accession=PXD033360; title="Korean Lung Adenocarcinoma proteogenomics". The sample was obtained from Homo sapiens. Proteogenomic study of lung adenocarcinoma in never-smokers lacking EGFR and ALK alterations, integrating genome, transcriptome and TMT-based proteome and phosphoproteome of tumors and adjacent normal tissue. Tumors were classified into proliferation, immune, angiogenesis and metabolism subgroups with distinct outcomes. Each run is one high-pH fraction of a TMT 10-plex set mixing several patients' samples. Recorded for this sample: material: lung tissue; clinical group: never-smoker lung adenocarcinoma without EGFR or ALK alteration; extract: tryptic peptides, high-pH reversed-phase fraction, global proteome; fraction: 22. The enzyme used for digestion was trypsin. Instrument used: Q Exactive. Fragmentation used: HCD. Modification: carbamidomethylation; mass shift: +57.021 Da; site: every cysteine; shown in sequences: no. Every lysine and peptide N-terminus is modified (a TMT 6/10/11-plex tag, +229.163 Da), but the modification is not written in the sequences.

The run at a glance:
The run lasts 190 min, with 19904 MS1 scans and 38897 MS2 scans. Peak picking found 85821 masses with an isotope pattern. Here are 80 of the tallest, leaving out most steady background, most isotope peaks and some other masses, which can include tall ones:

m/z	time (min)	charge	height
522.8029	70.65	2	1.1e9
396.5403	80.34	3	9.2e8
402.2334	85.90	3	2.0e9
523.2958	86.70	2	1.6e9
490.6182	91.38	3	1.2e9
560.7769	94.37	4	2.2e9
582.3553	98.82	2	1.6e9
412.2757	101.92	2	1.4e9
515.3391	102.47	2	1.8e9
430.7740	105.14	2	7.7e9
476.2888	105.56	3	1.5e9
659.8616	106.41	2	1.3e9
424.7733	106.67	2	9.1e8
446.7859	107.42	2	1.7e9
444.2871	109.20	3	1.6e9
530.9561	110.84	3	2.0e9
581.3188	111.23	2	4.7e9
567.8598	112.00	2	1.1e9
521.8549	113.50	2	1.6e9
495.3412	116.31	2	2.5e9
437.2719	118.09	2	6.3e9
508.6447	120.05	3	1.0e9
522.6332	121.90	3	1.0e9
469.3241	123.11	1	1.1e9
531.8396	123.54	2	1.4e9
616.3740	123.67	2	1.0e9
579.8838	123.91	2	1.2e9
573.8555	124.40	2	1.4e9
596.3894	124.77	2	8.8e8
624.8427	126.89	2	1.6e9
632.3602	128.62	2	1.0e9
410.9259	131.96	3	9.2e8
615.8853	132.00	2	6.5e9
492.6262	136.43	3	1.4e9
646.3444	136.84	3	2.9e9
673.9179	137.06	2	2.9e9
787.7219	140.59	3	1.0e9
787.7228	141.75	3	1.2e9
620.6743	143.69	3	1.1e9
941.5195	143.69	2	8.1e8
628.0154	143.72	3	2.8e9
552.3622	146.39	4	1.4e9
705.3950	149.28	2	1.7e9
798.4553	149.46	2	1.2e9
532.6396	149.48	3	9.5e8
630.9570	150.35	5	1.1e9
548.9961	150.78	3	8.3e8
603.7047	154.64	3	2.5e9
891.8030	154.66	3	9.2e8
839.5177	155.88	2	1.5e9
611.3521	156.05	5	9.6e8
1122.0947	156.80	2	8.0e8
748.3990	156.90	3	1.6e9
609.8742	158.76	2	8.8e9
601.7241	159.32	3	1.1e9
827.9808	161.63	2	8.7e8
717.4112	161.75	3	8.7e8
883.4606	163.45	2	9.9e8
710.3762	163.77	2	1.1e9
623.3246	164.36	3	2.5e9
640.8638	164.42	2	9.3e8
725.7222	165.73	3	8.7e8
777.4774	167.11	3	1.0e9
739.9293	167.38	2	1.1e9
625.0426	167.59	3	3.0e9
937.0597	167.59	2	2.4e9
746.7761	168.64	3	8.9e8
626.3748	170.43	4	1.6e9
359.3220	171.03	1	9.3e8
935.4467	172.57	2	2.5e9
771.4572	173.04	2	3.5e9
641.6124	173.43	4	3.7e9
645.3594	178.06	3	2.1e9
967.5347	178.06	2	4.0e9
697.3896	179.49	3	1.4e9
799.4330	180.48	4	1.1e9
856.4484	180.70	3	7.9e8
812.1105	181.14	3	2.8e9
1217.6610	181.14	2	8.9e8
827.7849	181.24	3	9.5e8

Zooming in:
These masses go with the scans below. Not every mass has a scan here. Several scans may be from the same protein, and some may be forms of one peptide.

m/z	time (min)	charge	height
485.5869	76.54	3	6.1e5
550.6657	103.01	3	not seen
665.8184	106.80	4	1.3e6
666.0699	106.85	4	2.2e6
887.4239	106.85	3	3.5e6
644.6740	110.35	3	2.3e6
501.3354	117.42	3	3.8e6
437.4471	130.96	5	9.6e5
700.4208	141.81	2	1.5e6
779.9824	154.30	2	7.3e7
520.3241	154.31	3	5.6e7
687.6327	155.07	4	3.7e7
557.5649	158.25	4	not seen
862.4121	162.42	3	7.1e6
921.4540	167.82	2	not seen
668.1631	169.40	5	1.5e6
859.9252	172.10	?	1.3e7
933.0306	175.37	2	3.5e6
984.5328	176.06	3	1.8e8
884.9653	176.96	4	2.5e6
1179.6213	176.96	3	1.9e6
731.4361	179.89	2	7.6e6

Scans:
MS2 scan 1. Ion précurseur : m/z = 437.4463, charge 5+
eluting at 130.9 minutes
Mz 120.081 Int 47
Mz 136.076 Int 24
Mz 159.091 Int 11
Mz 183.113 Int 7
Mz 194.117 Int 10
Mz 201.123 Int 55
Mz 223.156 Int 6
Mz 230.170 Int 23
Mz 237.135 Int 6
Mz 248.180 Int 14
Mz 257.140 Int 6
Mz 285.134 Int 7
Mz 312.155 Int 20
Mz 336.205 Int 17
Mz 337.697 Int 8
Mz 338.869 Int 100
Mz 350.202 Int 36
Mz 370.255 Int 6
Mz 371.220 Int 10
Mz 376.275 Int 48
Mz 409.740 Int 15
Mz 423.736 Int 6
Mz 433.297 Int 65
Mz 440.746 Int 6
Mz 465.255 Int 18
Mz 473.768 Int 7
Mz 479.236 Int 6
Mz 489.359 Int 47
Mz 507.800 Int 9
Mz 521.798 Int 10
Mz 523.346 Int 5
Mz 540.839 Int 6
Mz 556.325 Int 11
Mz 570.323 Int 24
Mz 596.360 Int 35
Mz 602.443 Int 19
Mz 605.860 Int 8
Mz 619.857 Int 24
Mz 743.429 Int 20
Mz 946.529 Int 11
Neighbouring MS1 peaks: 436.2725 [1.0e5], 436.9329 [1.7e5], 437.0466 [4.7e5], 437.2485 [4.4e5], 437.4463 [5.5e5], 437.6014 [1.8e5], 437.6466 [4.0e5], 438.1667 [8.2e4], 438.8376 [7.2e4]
Peak labels:
m/z 120.081: imm F
m/z 136.076: imm Y
m/z 230.170: whole tag
m/z 350.202: b4++
m/z 376.275: y1
m/z 423.736: b5++
m/z 433.297: y2
m/z 440.746: y5++
m/z 596.360: y3
m/z 743.429: y4
Assignment: SRPEFM[+15.9949]LPVHFYGK isolated at M+1
Assignment confidence: 90%
Not ruled out: SRPEFMLP[+15.9949]VHFYGK isolated at M+1 [5%]
Same sequence; the site is what is uncertain.
From: Glycogen phosphorylase, liver form (PYGL, P06737)

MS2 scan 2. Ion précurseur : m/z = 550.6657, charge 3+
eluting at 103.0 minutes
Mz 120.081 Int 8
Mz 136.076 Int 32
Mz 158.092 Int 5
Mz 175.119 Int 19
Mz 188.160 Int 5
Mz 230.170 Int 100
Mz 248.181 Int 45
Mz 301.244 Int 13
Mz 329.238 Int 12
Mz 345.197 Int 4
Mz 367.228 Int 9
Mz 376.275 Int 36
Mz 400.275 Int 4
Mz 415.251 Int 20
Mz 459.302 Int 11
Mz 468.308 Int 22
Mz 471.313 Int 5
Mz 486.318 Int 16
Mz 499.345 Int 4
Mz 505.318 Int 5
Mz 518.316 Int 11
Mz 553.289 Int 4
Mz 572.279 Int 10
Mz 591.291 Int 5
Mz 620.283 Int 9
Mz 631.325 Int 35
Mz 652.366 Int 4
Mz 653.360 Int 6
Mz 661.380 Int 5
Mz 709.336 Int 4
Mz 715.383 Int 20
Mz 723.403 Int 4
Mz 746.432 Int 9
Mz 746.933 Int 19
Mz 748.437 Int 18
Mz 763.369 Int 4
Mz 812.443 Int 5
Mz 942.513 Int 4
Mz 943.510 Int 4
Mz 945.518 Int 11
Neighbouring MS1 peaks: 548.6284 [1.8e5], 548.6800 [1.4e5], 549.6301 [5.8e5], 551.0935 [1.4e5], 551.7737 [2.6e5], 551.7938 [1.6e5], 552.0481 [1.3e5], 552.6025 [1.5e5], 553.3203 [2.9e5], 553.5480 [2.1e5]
Peak labels: nothing assigned
Assignment: no confident match

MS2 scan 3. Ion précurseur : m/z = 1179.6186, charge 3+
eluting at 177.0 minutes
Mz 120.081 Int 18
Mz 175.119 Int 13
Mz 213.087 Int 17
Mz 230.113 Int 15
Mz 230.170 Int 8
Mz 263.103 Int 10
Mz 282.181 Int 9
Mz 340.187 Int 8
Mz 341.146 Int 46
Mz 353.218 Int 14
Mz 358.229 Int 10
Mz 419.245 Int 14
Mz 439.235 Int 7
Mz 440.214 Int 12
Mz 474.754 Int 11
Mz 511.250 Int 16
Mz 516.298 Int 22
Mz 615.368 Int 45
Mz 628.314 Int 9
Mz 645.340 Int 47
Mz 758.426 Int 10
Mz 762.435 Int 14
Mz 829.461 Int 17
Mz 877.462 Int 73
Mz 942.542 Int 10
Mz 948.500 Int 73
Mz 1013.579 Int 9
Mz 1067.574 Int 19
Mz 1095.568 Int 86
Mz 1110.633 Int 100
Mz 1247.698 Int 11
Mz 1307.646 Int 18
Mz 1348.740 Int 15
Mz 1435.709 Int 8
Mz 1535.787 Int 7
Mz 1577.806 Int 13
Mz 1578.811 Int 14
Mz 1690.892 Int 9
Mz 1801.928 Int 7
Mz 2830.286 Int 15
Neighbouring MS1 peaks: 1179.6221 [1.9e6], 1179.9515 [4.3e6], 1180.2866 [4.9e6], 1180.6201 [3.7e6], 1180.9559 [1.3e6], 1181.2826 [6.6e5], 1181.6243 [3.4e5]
Peak labels:
m/z 120.081: imm F
m/z 175.119: y1
m/z 213.087: internal PD
m/z 230.113: internal AGT
m/z 230.170: whole tag
m/z 263.103: internal FD
m/z 282.181: internal PAL
m/z 340.187: internal IPE
m/z 341.146: internal PDQ
m/z 353.218: internal PALA
m/z 358.229: b2
m/z 419.245: y3
m/z 440.214: internal PDQV
m/z 511.250: internal PDQVA
m/z 516.298: b4
m/z 615.368: b5
m/z 628.314: y5-NH3
m/z 645.340: y5
m/z 758.426: y6
m/z 762.435: b6
m/z 829.461: y7
m/z 877.462: b7
m/z 942.542: y8
m/z 948.500: b8
m/z 1013.579: y9
m/z 1067.574: a9
m/z 1095.568: b9
m/z 1110.633: y10
m/z 1247.698: y11
m/z 1307.646: b11
m/z 1348.740: y12
m/z 1435.709: b12
m/z 1577.806: y14
m/z 1578.811: y14 isotope
m/z 1690.892: y15
m/z 1801.928: y16-NH3
Assignment: GAGTVFDAFPDQVAIQLNDTHPALAIPELMR
Assignment confidence: 99%
Not ruled out: nothing close
From: Glycogen phosphorylase, liver form (PYGL, P06737)

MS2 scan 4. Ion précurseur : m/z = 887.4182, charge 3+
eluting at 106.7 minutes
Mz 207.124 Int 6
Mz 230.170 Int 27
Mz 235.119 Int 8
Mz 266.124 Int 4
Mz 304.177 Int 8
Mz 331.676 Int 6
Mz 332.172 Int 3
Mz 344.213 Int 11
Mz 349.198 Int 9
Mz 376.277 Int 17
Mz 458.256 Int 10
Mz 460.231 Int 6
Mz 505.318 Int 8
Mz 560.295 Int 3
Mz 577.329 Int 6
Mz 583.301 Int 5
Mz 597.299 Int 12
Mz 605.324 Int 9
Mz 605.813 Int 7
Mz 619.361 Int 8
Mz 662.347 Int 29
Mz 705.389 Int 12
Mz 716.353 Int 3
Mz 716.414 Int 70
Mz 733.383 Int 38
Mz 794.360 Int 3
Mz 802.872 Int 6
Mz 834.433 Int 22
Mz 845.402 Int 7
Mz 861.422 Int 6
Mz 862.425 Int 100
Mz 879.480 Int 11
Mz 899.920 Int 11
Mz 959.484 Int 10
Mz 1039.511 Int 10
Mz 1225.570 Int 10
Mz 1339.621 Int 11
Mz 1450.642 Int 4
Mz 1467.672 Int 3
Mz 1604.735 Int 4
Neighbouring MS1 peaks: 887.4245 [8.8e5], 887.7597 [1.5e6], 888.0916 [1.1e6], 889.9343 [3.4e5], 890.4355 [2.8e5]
Peak labels:
m/z 207.124: internal PH-CO
m/z 230.170: whole tag
m/z 235.119: internal PH
m/z 266.124: internal HQ
m/z 332.172: internal PPH
m/z 344.213: b1
m/z 376.277: y1
m/z 458.256: b2
m/z 460.231: internal PPHQ
m/z 505.318: y2
m/z 577.329: a3
m/z 597.299: b9++
m/z 605.324: b3
m/z 619.361: y3
m/z 662.347: b4
m/z 705.389: a5
m/z 716.353: b5-NH3
m/z 716.414: y4
m/z 733.383: b5
m/z 794.360: y11-NH3++
m/z 802.872: y11++
m/z 834.433: a6
m/z 845.402: b6-NH3
m/z 862.425: b6
m/z 879.480: y5
m/z 899.920: y13++
m/z 959.484: b7
m/z 1039.511: y6
m/z 1225.570: y8
m/z 1339.621: y9
m/z 1450.642: y10-NH3
m/z 1467.672: y10
m/z 1604.735: y11
Assignment: NNFGAEPPHQNGECYPNEK
Assignment confidence: 90%
Not ruled out: nothing close
From: Heat shock protein 105 kDa (HSPH1, Q92598)

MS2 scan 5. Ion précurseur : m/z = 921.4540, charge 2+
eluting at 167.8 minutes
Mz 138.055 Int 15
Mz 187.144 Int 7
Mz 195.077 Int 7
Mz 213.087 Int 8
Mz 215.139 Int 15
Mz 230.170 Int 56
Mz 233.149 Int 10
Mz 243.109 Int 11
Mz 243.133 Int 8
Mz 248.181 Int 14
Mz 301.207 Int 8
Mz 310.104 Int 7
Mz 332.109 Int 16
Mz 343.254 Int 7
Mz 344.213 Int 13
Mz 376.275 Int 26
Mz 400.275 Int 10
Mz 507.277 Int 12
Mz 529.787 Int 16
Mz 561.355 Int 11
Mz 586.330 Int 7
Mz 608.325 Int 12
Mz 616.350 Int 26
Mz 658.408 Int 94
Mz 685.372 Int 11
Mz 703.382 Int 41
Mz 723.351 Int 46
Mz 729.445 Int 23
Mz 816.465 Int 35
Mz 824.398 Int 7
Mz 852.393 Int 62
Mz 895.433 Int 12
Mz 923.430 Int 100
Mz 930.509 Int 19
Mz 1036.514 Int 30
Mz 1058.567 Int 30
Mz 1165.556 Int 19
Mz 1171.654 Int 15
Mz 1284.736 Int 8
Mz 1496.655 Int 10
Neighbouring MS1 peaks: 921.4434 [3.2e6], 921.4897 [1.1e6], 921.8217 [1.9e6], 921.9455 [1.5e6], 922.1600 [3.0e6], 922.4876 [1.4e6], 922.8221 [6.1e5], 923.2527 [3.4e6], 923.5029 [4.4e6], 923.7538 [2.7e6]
Peak labels:
m/z 215.139: y2-H2O
m/z 230.170: whole tag
m/z 233.149: y2
m/z 332.109: internal TDD
m/z 344.213: b1
m/z 507.277: b2
m/z 608.325: b3
m/z 723.351: b4
m/z 824.398: a5
m/z 852.393: b5
m/z 895.433: a6
m/z 923.430: b6
m/z 1036.514: b7
m/z 1165.556: b8
m/z 1496.655: b11
Assignment: NYTDEAIETDDLTI
Assignment confidence: 90%
Not ruled out: nothing close
From: Proteasome subunit alpha type-7 (PSMA7, O14818)

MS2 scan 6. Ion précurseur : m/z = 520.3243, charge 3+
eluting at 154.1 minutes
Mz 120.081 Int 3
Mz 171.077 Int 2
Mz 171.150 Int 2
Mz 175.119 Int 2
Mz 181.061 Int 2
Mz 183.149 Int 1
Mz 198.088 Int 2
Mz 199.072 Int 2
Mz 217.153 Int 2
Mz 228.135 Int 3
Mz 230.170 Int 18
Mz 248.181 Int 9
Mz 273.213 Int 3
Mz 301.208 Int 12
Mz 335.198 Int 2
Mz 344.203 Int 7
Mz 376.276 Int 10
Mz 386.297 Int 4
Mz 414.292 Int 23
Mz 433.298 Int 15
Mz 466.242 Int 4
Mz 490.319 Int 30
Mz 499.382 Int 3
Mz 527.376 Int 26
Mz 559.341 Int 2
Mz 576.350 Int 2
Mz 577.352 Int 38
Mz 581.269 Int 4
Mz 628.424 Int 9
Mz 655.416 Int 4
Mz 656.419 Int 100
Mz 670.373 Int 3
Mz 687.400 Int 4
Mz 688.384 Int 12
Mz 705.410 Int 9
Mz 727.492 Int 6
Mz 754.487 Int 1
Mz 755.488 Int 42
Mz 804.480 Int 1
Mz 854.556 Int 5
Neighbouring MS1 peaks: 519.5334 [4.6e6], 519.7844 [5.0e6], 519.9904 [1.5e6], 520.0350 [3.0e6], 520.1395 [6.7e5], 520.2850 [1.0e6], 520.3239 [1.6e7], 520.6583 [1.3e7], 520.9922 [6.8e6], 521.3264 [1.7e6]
Peak labels:
m/z 217.153: y2++
m/z 228.135: internal VQ
m/z 230.170: whole tag
m/z 273.213: a1
m/z 301.208: b1
m/z 344.203: y5-H2O++
m/z 376.276: y1
m/z 386.297: a2
m/z 414.292: b2
m/z 433.298: y2
m/z 490.319: y3
m/z 499.382: a3
m/z 527.376: b3
m/z 559.341: y4-H2O
m/z 577.352: y4
m/z 628.424: a4
m/z 656.419: b4
m/z 687.400: y5-H2O
m/z 688.384: y5-NH3
m/z 705.410: y5
m/z 727.492: a5
m/z 755.488: b5
m/z 804.480: y6
m/z 854.556: b6
Assignment: ALLEVVQSGGK
Assignment confidence: 99%
Not ruled out: nothing close
From: Proteasome subunit alpha type-7 (PSMA7, O14818) (or a close relative)

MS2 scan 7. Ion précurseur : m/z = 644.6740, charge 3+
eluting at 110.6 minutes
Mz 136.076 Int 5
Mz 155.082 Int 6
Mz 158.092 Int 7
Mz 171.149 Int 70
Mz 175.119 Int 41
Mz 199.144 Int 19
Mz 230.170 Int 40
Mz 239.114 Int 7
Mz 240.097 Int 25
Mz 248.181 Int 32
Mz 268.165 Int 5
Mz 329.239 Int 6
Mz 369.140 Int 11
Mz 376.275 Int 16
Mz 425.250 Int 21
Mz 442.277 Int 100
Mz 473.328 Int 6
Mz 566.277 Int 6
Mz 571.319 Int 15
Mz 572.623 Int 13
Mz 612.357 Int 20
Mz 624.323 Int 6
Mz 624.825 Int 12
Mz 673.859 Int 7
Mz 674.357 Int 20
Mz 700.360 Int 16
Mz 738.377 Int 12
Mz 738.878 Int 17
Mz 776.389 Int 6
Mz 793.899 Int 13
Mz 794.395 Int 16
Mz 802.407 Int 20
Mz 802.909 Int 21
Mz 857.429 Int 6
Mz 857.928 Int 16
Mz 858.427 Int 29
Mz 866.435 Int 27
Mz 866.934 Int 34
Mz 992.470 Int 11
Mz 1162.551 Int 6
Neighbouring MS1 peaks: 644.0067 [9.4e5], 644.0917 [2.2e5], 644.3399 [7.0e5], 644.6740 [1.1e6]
Peak labels: nothing assigned
Assignment: no peptide assigned

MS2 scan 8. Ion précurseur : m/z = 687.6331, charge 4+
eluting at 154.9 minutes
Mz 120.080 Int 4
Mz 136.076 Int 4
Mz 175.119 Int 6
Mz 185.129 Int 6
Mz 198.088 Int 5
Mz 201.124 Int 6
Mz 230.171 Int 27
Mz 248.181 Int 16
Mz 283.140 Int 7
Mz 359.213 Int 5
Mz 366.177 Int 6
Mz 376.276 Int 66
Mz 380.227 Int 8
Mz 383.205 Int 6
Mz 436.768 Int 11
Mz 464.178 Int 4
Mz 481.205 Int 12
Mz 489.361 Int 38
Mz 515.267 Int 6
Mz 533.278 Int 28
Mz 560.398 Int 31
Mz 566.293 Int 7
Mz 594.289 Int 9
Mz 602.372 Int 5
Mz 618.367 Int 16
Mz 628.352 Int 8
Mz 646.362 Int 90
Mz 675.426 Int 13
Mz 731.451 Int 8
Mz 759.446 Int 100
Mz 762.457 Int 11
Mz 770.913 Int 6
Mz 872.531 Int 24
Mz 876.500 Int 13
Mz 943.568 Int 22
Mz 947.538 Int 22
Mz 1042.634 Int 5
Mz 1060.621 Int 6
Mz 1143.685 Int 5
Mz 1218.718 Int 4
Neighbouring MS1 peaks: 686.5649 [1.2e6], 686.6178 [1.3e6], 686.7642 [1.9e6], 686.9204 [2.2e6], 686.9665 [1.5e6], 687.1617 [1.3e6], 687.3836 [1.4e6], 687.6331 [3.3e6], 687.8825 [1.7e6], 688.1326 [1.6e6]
Peak labels:
m/z 185.129: internal LA
m/z 201.124: internal SL
m/z 230.171: whole tag
m/z 283.140: internal PAN
m/z 359.213: b1
m/z 376.276: y1
m/z 489.361: y2
m/z 515.267: b3-H2O
m/z 533.278: b3
m/z 560.398: y3
m/z 618.367: a4
m/z 628.352: b4-H2O
m/z 646.362: b4
m/z 675.426: y4
m/z 731.451: a5
m/z 759.446: b5
m/z 762.457: y5
m/z 872.531: b6
m/z 876.500: y6
m/z 943.568: b7
m/z 947.538: y7
m/z 1042.634: b8
m/z 1060.621: y8
m/z 1143.685: b9
Assignment: ESSLILAVTPANM[+15.9949]DLANSDALK
Assignment confidence: 90%
Not ruled out: nothing close
From: Dynamin-2 (DNM2, P50570)

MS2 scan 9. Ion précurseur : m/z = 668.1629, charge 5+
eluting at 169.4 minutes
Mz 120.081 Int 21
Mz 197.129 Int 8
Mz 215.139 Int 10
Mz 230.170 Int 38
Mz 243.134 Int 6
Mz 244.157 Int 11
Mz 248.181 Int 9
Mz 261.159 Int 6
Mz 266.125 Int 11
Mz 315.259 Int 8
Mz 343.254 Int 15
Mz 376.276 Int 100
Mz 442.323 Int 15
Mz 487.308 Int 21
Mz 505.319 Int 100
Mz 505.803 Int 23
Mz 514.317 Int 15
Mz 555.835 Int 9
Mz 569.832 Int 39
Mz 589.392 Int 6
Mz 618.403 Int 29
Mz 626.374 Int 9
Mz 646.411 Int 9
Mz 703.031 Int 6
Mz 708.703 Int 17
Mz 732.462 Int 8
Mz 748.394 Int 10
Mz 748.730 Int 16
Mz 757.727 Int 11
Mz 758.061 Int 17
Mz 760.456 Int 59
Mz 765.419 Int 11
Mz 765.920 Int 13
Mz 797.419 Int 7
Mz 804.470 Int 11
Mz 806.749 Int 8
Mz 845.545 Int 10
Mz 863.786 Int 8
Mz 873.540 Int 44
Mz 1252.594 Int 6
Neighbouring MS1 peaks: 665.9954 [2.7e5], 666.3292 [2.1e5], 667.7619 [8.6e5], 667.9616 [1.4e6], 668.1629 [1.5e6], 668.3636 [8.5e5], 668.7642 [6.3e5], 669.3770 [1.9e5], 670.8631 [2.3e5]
Peak labels:
m/z 120.081: imm F
m/z 215.139: internal EL-CO
m/z 230.170: whole tag
m/z 243.134: internal EL
m/z 244.157: y2-H2O++
m/z 261.159: internal FL
m/z 266.125: internal HQ
m/z 315.259: a1
m/z 343.254: b1
m/z 376.276: y1
m/z 442.323: b2
m/z 487.308: y2-H2O
m/z 505.319: y2
m/z 505.803: b7++
m/z 569.832: b8++
m/z 589.392: b3
m/z 618.403: y3
m/z 626.374: b9++
m/z 646.411: b4
m/z 708.703: b15+++
m/z 732.462: a5
m/z 757.727: b16+++
m/z 758.061: b16+++ isotope
m/z 760.456: b5
m/z 765.419: b11++
m/z 765.920: b11++ isotope
m/z 804.470: y5
m/z 806.749: b17+++
m/z 845.545: a6
m/z 873.540: b6
Assignment: IVFGNIHQIYDWHRDFFLGELEK isolated at M+2
Assignment confidence: 99%
Not ruled out: nothing close
From: Triple functional domain protein (TRIO, O75962)

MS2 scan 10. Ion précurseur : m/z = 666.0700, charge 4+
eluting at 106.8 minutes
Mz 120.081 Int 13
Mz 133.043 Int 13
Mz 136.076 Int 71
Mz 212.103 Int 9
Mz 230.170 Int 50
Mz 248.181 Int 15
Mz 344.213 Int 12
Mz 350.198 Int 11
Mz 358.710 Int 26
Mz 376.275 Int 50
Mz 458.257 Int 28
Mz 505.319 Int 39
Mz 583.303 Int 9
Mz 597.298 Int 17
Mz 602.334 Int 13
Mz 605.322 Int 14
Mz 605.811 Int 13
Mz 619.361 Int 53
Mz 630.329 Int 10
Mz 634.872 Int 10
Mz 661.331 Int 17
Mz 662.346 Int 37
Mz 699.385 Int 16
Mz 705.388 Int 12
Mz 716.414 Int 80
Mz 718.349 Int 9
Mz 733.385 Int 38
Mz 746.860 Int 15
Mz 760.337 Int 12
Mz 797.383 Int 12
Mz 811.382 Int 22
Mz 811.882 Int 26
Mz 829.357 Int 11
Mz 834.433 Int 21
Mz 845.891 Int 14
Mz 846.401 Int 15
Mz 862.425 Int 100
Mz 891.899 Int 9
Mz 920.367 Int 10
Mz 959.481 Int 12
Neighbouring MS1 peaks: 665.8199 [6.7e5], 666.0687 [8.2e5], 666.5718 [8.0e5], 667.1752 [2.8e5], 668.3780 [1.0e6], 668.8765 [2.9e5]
Peak labels:
m/z 120.081: imm F
m/z 133.043: imm C(cam)
m/z 136.076: imm Y
m/z 212.103: internal PN
m/z 230.170: whole tag
m/z 344.213: b1
m/z 350.198: y4-NH3++
m/z 358.710: y4++
m/z 376.275: y1
m/z 458.257: b2
m/z 505.319: y2
m/z 597.298: b9++
m/z 602.334: y3-NH3
m/z 605.322: b3
m/z 619.361: y3
m/z 661.331: b10++
m/z 662.346: b4
m/z 699.385: y4-NH3
m/z 705.388: a5
m/z 716.414: y4
m/z 718.349: b11++
m/z 733.385: b5
m/z 746.860: b12++
m/z 811.382: b13++
m/z 811.882: b13++ isotope
m/z 834.433: a6
m/z 862.425: b6
m/z 959.481: b7
Assignment: NNFGAEPPHQNGECYPNEK isolated at M+1
Assignment confidence: 99%
Not ruled out: nothing close
From: Heat shock protein 105 kDa (HSPH1, Q92598)

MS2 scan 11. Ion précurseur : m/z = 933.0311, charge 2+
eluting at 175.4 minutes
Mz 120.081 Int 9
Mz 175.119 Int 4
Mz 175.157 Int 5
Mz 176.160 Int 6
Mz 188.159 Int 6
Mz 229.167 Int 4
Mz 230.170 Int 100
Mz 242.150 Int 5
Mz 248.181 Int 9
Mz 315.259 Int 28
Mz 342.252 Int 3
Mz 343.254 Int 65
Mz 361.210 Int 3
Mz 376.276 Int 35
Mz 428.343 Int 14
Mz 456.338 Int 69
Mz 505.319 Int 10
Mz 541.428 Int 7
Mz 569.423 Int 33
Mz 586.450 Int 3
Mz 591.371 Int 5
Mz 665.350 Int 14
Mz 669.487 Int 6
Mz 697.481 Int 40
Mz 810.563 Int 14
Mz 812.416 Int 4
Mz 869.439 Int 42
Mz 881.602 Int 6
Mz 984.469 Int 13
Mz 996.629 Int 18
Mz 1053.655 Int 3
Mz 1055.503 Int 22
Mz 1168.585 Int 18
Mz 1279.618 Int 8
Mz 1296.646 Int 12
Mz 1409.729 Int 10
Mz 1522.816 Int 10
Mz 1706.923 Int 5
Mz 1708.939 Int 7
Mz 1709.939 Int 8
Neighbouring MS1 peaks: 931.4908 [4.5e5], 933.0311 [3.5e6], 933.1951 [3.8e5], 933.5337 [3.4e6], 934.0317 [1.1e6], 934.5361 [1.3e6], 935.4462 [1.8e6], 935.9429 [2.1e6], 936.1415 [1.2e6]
Peak labels:
m/z 120.081: imm F
m/z 230.170: whole tag
m/z 242.150: internal IQ
m/z 315.259: a1
m/z 343.254: b1
m/z 376.276: y1
m/z 428.343: a2
m/z 456.338: b2
m/z 505.319: y2
m/z 541.428: a3
m/z 569.423: b3
m/z 665.350: y3
m/z 669.487: a4
m/z 697.481: b4
m/z 810.563: b5
m/z 812.416: y4
m/z 869.439: y5
m/z 881.602: b6
m/z 984.469: y6
m/z 996.629: b7
m/z 1053.655: b8
m/z 1055.503: y7
m/z 1168.585: y8
m/z 1279.618: y9-NH3
m/z 1296.646: y9
m/z 1409.729: y10
m/z 1522.816: y11
Assignment: LLIQLADGFCEK
Assignment confidence: 99%
Not ruled out: nothing close
From: Triple functional domain protein (TRIO, O75962)

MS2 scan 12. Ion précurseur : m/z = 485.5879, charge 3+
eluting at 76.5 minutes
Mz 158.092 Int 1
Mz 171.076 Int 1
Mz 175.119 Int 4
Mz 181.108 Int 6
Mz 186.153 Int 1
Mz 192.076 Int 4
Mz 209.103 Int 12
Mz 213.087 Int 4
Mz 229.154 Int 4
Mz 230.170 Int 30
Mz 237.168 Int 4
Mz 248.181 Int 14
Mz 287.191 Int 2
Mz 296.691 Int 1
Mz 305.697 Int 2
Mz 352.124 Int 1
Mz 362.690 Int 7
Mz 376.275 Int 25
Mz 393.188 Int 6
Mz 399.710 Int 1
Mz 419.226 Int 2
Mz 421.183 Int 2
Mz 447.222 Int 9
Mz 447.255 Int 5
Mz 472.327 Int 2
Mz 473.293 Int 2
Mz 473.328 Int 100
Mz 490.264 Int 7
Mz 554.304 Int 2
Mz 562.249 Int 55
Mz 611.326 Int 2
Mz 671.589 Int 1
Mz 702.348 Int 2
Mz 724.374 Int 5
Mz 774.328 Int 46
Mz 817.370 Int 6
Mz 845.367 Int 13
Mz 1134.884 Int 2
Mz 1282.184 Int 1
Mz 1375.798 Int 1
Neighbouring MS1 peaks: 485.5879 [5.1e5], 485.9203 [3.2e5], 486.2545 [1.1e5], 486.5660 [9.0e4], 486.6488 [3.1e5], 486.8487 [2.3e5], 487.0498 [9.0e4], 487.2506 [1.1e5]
Peak labels:
m/z 181.108: internal AH-CO
m/z 209.103: internal AH
m/z 213.087: internal DP
m/z 230.170: whole tag
m/z 237.168: y2++
m/z 287.191: b1
m/z 305.697: y3++
m/z 376.275: y1
m/z 419.226: a2
m/z 421.183: internal PDAH
m/z 447.222: b2
m/z 447.255: y6++
m/z 473.328: y2
m/z 562.249: b3
m/z 774.328: b5
m/z 817.370: a6
m/z 845.367: b6
Assignment: GCDPDAHPK
Assignment confidence: 99%
Not ruled out: nothing close
From: WASH complex subunit 2C (WASHC2C, Q9Y4E1)

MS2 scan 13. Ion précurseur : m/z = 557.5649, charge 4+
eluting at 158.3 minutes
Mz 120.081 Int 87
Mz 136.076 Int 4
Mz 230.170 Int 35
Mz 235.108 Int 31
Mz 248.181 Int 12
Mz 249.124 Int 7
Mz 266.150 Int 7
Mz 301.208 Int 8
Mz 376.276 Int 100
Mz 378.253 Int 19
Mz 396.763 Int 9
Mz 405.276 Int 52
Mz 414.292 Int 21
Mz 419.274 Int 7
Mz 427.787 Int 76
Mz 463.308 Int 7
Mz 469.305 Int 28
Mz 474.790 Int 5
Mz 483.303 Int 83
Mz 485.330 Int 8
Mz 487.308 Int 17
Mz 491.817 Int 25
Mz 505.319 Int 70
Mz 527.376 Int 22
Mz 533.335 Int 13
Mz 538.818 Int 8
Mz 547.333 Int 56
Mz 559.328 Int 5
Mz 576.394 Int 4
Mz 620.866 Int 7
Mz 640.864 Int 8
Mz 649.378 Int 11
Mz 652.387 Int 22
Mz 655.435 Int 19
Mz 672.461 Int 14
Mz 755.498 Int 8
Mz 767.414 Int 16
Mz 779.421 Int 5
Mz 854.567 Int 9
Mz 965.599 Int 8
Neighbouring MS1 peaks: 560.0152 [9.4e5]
Peak labels:
m/z 120.081: imm F
m/z 230.170: whole tag
m/z 301.208: b1
m/z 376.276: y1
m/z 414.292: b2
m/z 487.308: y2-H2O
m/z 505.319: y2
m/z 527.376: b3
m/z 652.387: y3
m/z 655.435: b4
m/z 767.414: y4
m/z 965.599: b7-CH4SO
Assignment: ALLQM[+15.9949]VQQFGVDFEK
Assignment confidence: 90%
Not ruled out: nothing close
From: Dynamin-2 (DNM2, P50570)

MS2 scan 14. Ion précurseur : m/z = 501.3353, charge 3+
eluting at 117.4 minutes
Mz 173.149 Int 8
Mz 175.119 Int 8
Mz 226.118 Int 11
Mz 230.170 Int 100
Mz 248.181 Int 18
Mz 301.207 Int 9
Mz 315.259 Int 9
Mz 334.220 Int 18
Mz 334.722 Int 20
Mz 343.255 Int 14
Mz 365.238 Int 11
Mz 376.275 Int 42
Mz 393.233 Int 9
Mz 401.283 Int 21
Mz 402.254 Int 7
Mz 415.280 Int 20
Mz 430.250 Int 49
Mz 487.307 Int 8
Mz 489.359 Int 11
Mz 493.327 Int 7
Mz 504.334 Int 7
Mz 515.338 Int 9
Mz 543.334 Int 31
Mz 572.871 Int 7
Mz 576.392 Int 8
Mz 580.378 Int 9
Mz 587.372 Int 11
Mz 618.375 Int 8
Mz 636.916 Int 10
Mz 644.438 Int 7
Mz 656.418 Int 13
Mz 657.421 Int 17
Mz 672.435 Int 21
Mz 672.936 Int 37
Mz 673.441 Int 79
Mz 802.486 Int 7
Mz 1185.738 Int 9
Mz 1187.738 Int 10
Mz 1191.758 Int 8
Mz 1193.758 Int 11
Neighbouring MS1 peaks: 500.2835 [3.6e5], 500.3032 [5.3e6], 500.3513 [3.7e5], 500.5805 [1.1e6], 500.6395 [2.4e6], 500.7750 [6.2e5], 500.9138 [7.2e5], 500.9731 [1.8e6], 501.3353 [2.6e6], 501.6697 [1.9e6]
Peak labels:
m/z 230.170: whole tag
m/z 315.259: a1
m/z 343.255: b1
m/z 376.275: y1
m/z 393.233: y5-NH3++
m/z 415.280: b3++
m/z 489.359: y2
m/z 576.392: y3
m/z 580.378: y6++
m/z 656.418: y4-NH3
m/z 673.441: y4
m/z 802.486: y5
Assignment: LKEPSLK
Assignment confidence: 60%
Not ruled out: LKEPSIK [35%]
I/L variants: identical fragment masses.
From: a variant or close relative of Dynamin-2 (DNM2, P50570)

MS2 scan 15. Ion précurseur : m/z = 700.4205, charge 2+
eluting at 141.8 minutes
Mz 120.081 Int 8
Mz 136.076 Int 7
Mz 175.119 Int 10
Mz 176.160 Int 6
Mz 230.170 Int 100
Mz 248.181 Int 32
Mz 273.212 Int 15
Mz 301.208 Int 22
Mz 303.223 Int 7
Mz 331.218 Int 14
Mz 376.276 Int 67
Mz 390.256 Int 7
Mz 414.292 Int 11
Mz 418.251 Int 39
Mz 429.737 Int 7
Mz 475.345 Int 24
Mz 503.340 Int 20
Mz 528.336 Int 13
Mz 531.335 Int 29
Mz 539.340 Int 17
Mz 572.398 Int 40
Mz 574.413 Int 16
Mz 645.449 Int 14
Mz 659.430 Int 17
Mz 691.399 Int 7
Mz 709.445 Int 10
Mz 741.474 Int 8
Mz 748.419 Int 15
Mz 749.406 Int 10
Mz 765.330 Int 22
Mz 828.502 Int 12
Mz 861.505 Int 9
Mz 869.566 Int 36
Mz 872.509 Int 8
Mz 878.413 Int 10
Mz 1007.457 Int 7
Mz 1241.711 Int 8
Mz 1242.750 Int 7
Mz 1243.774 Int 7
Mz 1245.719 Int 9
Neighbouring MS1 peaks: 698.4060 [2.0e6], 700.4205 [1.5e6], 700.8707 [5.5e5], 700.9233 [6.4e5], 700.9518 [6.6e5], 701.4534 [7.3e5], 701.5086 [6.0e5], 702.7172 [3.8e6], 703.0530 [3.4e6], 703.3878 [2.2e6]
Peak labels:
m/z 136.076: imm Y
m/z 230.170: whole tag
m/z 273.212: a1
m/z 301.208: b1
m/z 376.276: y1
m/z 414.292: b2
m/z 528.336: b3
m/z 539.340: y2
m/z 691.399: b4
m/z 709.445: y4
m/z 748.419: b5
m/z 861.505: b6
m/z 872.509: y5
Assignment: ALNYGIYK
Assignment confidence: 99%
Not ruled out: nothing close
From: Heat shock protein 105 kDa (HSPH1, Q92598)

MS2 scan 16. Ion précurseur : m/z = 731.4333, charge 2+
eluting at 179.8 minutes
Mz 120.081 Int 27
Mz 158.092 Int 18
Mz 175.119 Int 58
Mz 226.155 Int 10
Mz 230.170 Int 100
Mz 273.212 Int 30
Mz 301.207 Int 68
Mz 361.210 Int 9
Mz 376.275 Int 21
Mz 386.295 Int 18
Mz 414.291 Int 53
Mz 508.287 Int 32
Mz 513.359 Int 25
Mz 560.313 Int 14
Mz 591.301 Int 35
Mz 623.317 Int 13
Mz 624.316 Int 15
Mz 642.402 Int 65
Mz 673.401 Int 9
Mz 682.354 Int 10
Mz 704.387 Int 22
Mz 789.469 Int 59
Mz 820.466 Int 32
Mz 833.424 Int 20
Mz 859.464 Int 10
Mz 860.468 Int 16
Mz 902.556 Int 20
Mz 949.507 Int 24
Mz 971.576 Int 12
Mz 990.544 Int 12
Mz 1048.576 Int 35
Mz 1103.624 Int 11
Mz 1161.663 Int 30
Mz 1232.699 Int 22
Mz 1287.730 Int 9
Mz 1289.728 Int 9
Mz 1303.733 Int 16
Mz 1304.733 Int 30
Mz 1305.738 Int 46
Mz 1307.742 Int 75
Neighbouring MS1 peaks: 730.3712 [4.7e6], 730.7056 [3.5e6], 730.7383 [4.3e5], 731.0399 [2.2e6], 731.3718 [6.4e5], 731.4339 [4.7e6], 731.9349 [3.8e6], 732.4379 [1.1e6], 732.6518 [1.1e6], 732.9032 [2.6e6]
Peak labels:
m/z 120.081: imm F
m/z 158.092: y1-NH3
m/z 175.119: y1
m/z 230.170: whole tag
m/z 273.212: a1
m/z 301.207: b1
m/z 386.295: a2
m/z 414.291: b2
m/z 513.359: b3
m/z 560.313: y5
m/z 642.402: b4
m/z 673.401: y6
m/z 789.469: b5
m/z 820.466: y7
m/z 902.556: b6
m/z 949.507: y8
m/z 971.576: b7-H2O
m/z 1048.576: y9
m/z 1103.624: b8
m/z 1161.663: y10
Assignment: AIVEFLSNLAR
Assignment confidence: 99%
Not ruled out: nothing close
From: Chromatin assembly factor 1 subunit B (CHAF1B, Q13112)

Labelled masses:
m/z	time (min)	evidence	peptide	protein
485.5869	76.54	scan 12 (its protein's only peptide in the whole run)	GCDPDAHPK	WASHC2C (rests on one peptide)
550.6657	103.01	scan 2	unassigned	-
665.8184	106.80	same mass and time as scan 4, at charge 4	NNFGAEPPHQNGECYPNEK	HSPH1
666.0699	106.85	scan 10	NNFGAEPPHQNGECYPNEK isolated at M+1	HSPH1
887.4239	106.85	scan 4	NNFGAEPPHQNGECYPNEK	HSPH1
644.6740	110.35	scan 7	unassigned	-
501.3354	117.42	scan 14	LKEPSLK (I or L uncertain)	a variant or close relative of DNM2
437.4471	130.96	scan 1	SRPEFM[+15.9949]LPVHFYGK isolated at M+1 (site uncertain)	PYGL
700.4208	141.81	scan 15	ALNYGIYK	HSPH1
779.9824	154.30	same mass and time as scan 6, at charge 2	ALLEVVQSGGK	PSMA7 (or a close relative)
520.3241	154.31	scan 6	ALLEVVQSGGK	PSMA7 (or a close relative)
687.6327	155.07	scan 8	ESSLILAVTPANM[+15.9949]DLANSDALK	DNM2
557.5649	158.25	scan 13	ALLQM[+15.9949]VQQFGVDFEK	DNM2
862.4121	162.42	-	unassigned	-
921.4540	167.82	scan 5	NYTDEAIETDDLTI	PSMA7
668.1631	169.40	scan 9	IVFGNIHQIYDWHRDFFLGELEK isolated at M+2	TRIO
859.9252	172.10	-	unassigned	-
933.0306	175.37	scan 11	LLIQLADGFCEK	TRIO
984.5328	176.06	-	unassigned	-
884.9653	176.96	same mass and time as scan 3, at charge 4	GAGTVFDAFPDQVAIQLNDTHPALAIPELMR	PYGL
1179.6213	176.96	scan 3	GAGTVFDAFPDQVAIQLNDTHPALAIPELMR	PYGL
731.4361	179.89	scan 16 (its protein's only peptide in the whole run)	AIVEFLSNLAR	CHAF1B (rests on one peptide)

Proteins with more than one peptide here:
- Scans 1 and 3: 2 peptides of Glycogen phosphorylase, liver form (PYGL, P06737). These scans cover residues 193-206 and 322-352 of its 847 residues.
- Scans 4, 10 and 15: 2 peptides of Heat shock protein 105 kDa (HSPH1, Q92598). These scans cover residues 178-185 and 832-850 of its 858 residues.
- Scans 5 and 6: 2 peptides of Proteasome subunit alpha type-7 (PSMA7, O14818). These scans cover residues 175-188 and 194-204 of its 248 residues. 1 of the peptides could also come from a close relative.
- Scans 8, 13 and 14: 3 peptides of Dynamin-2 (DNM2, P50570) or of its close relatives.
- Scans 9 and 11: 2 peptides of Triple functional domain protein (TRIO, O75962). These scans cover residues 1198-1209 and 2014-2036 of its 3097 residues.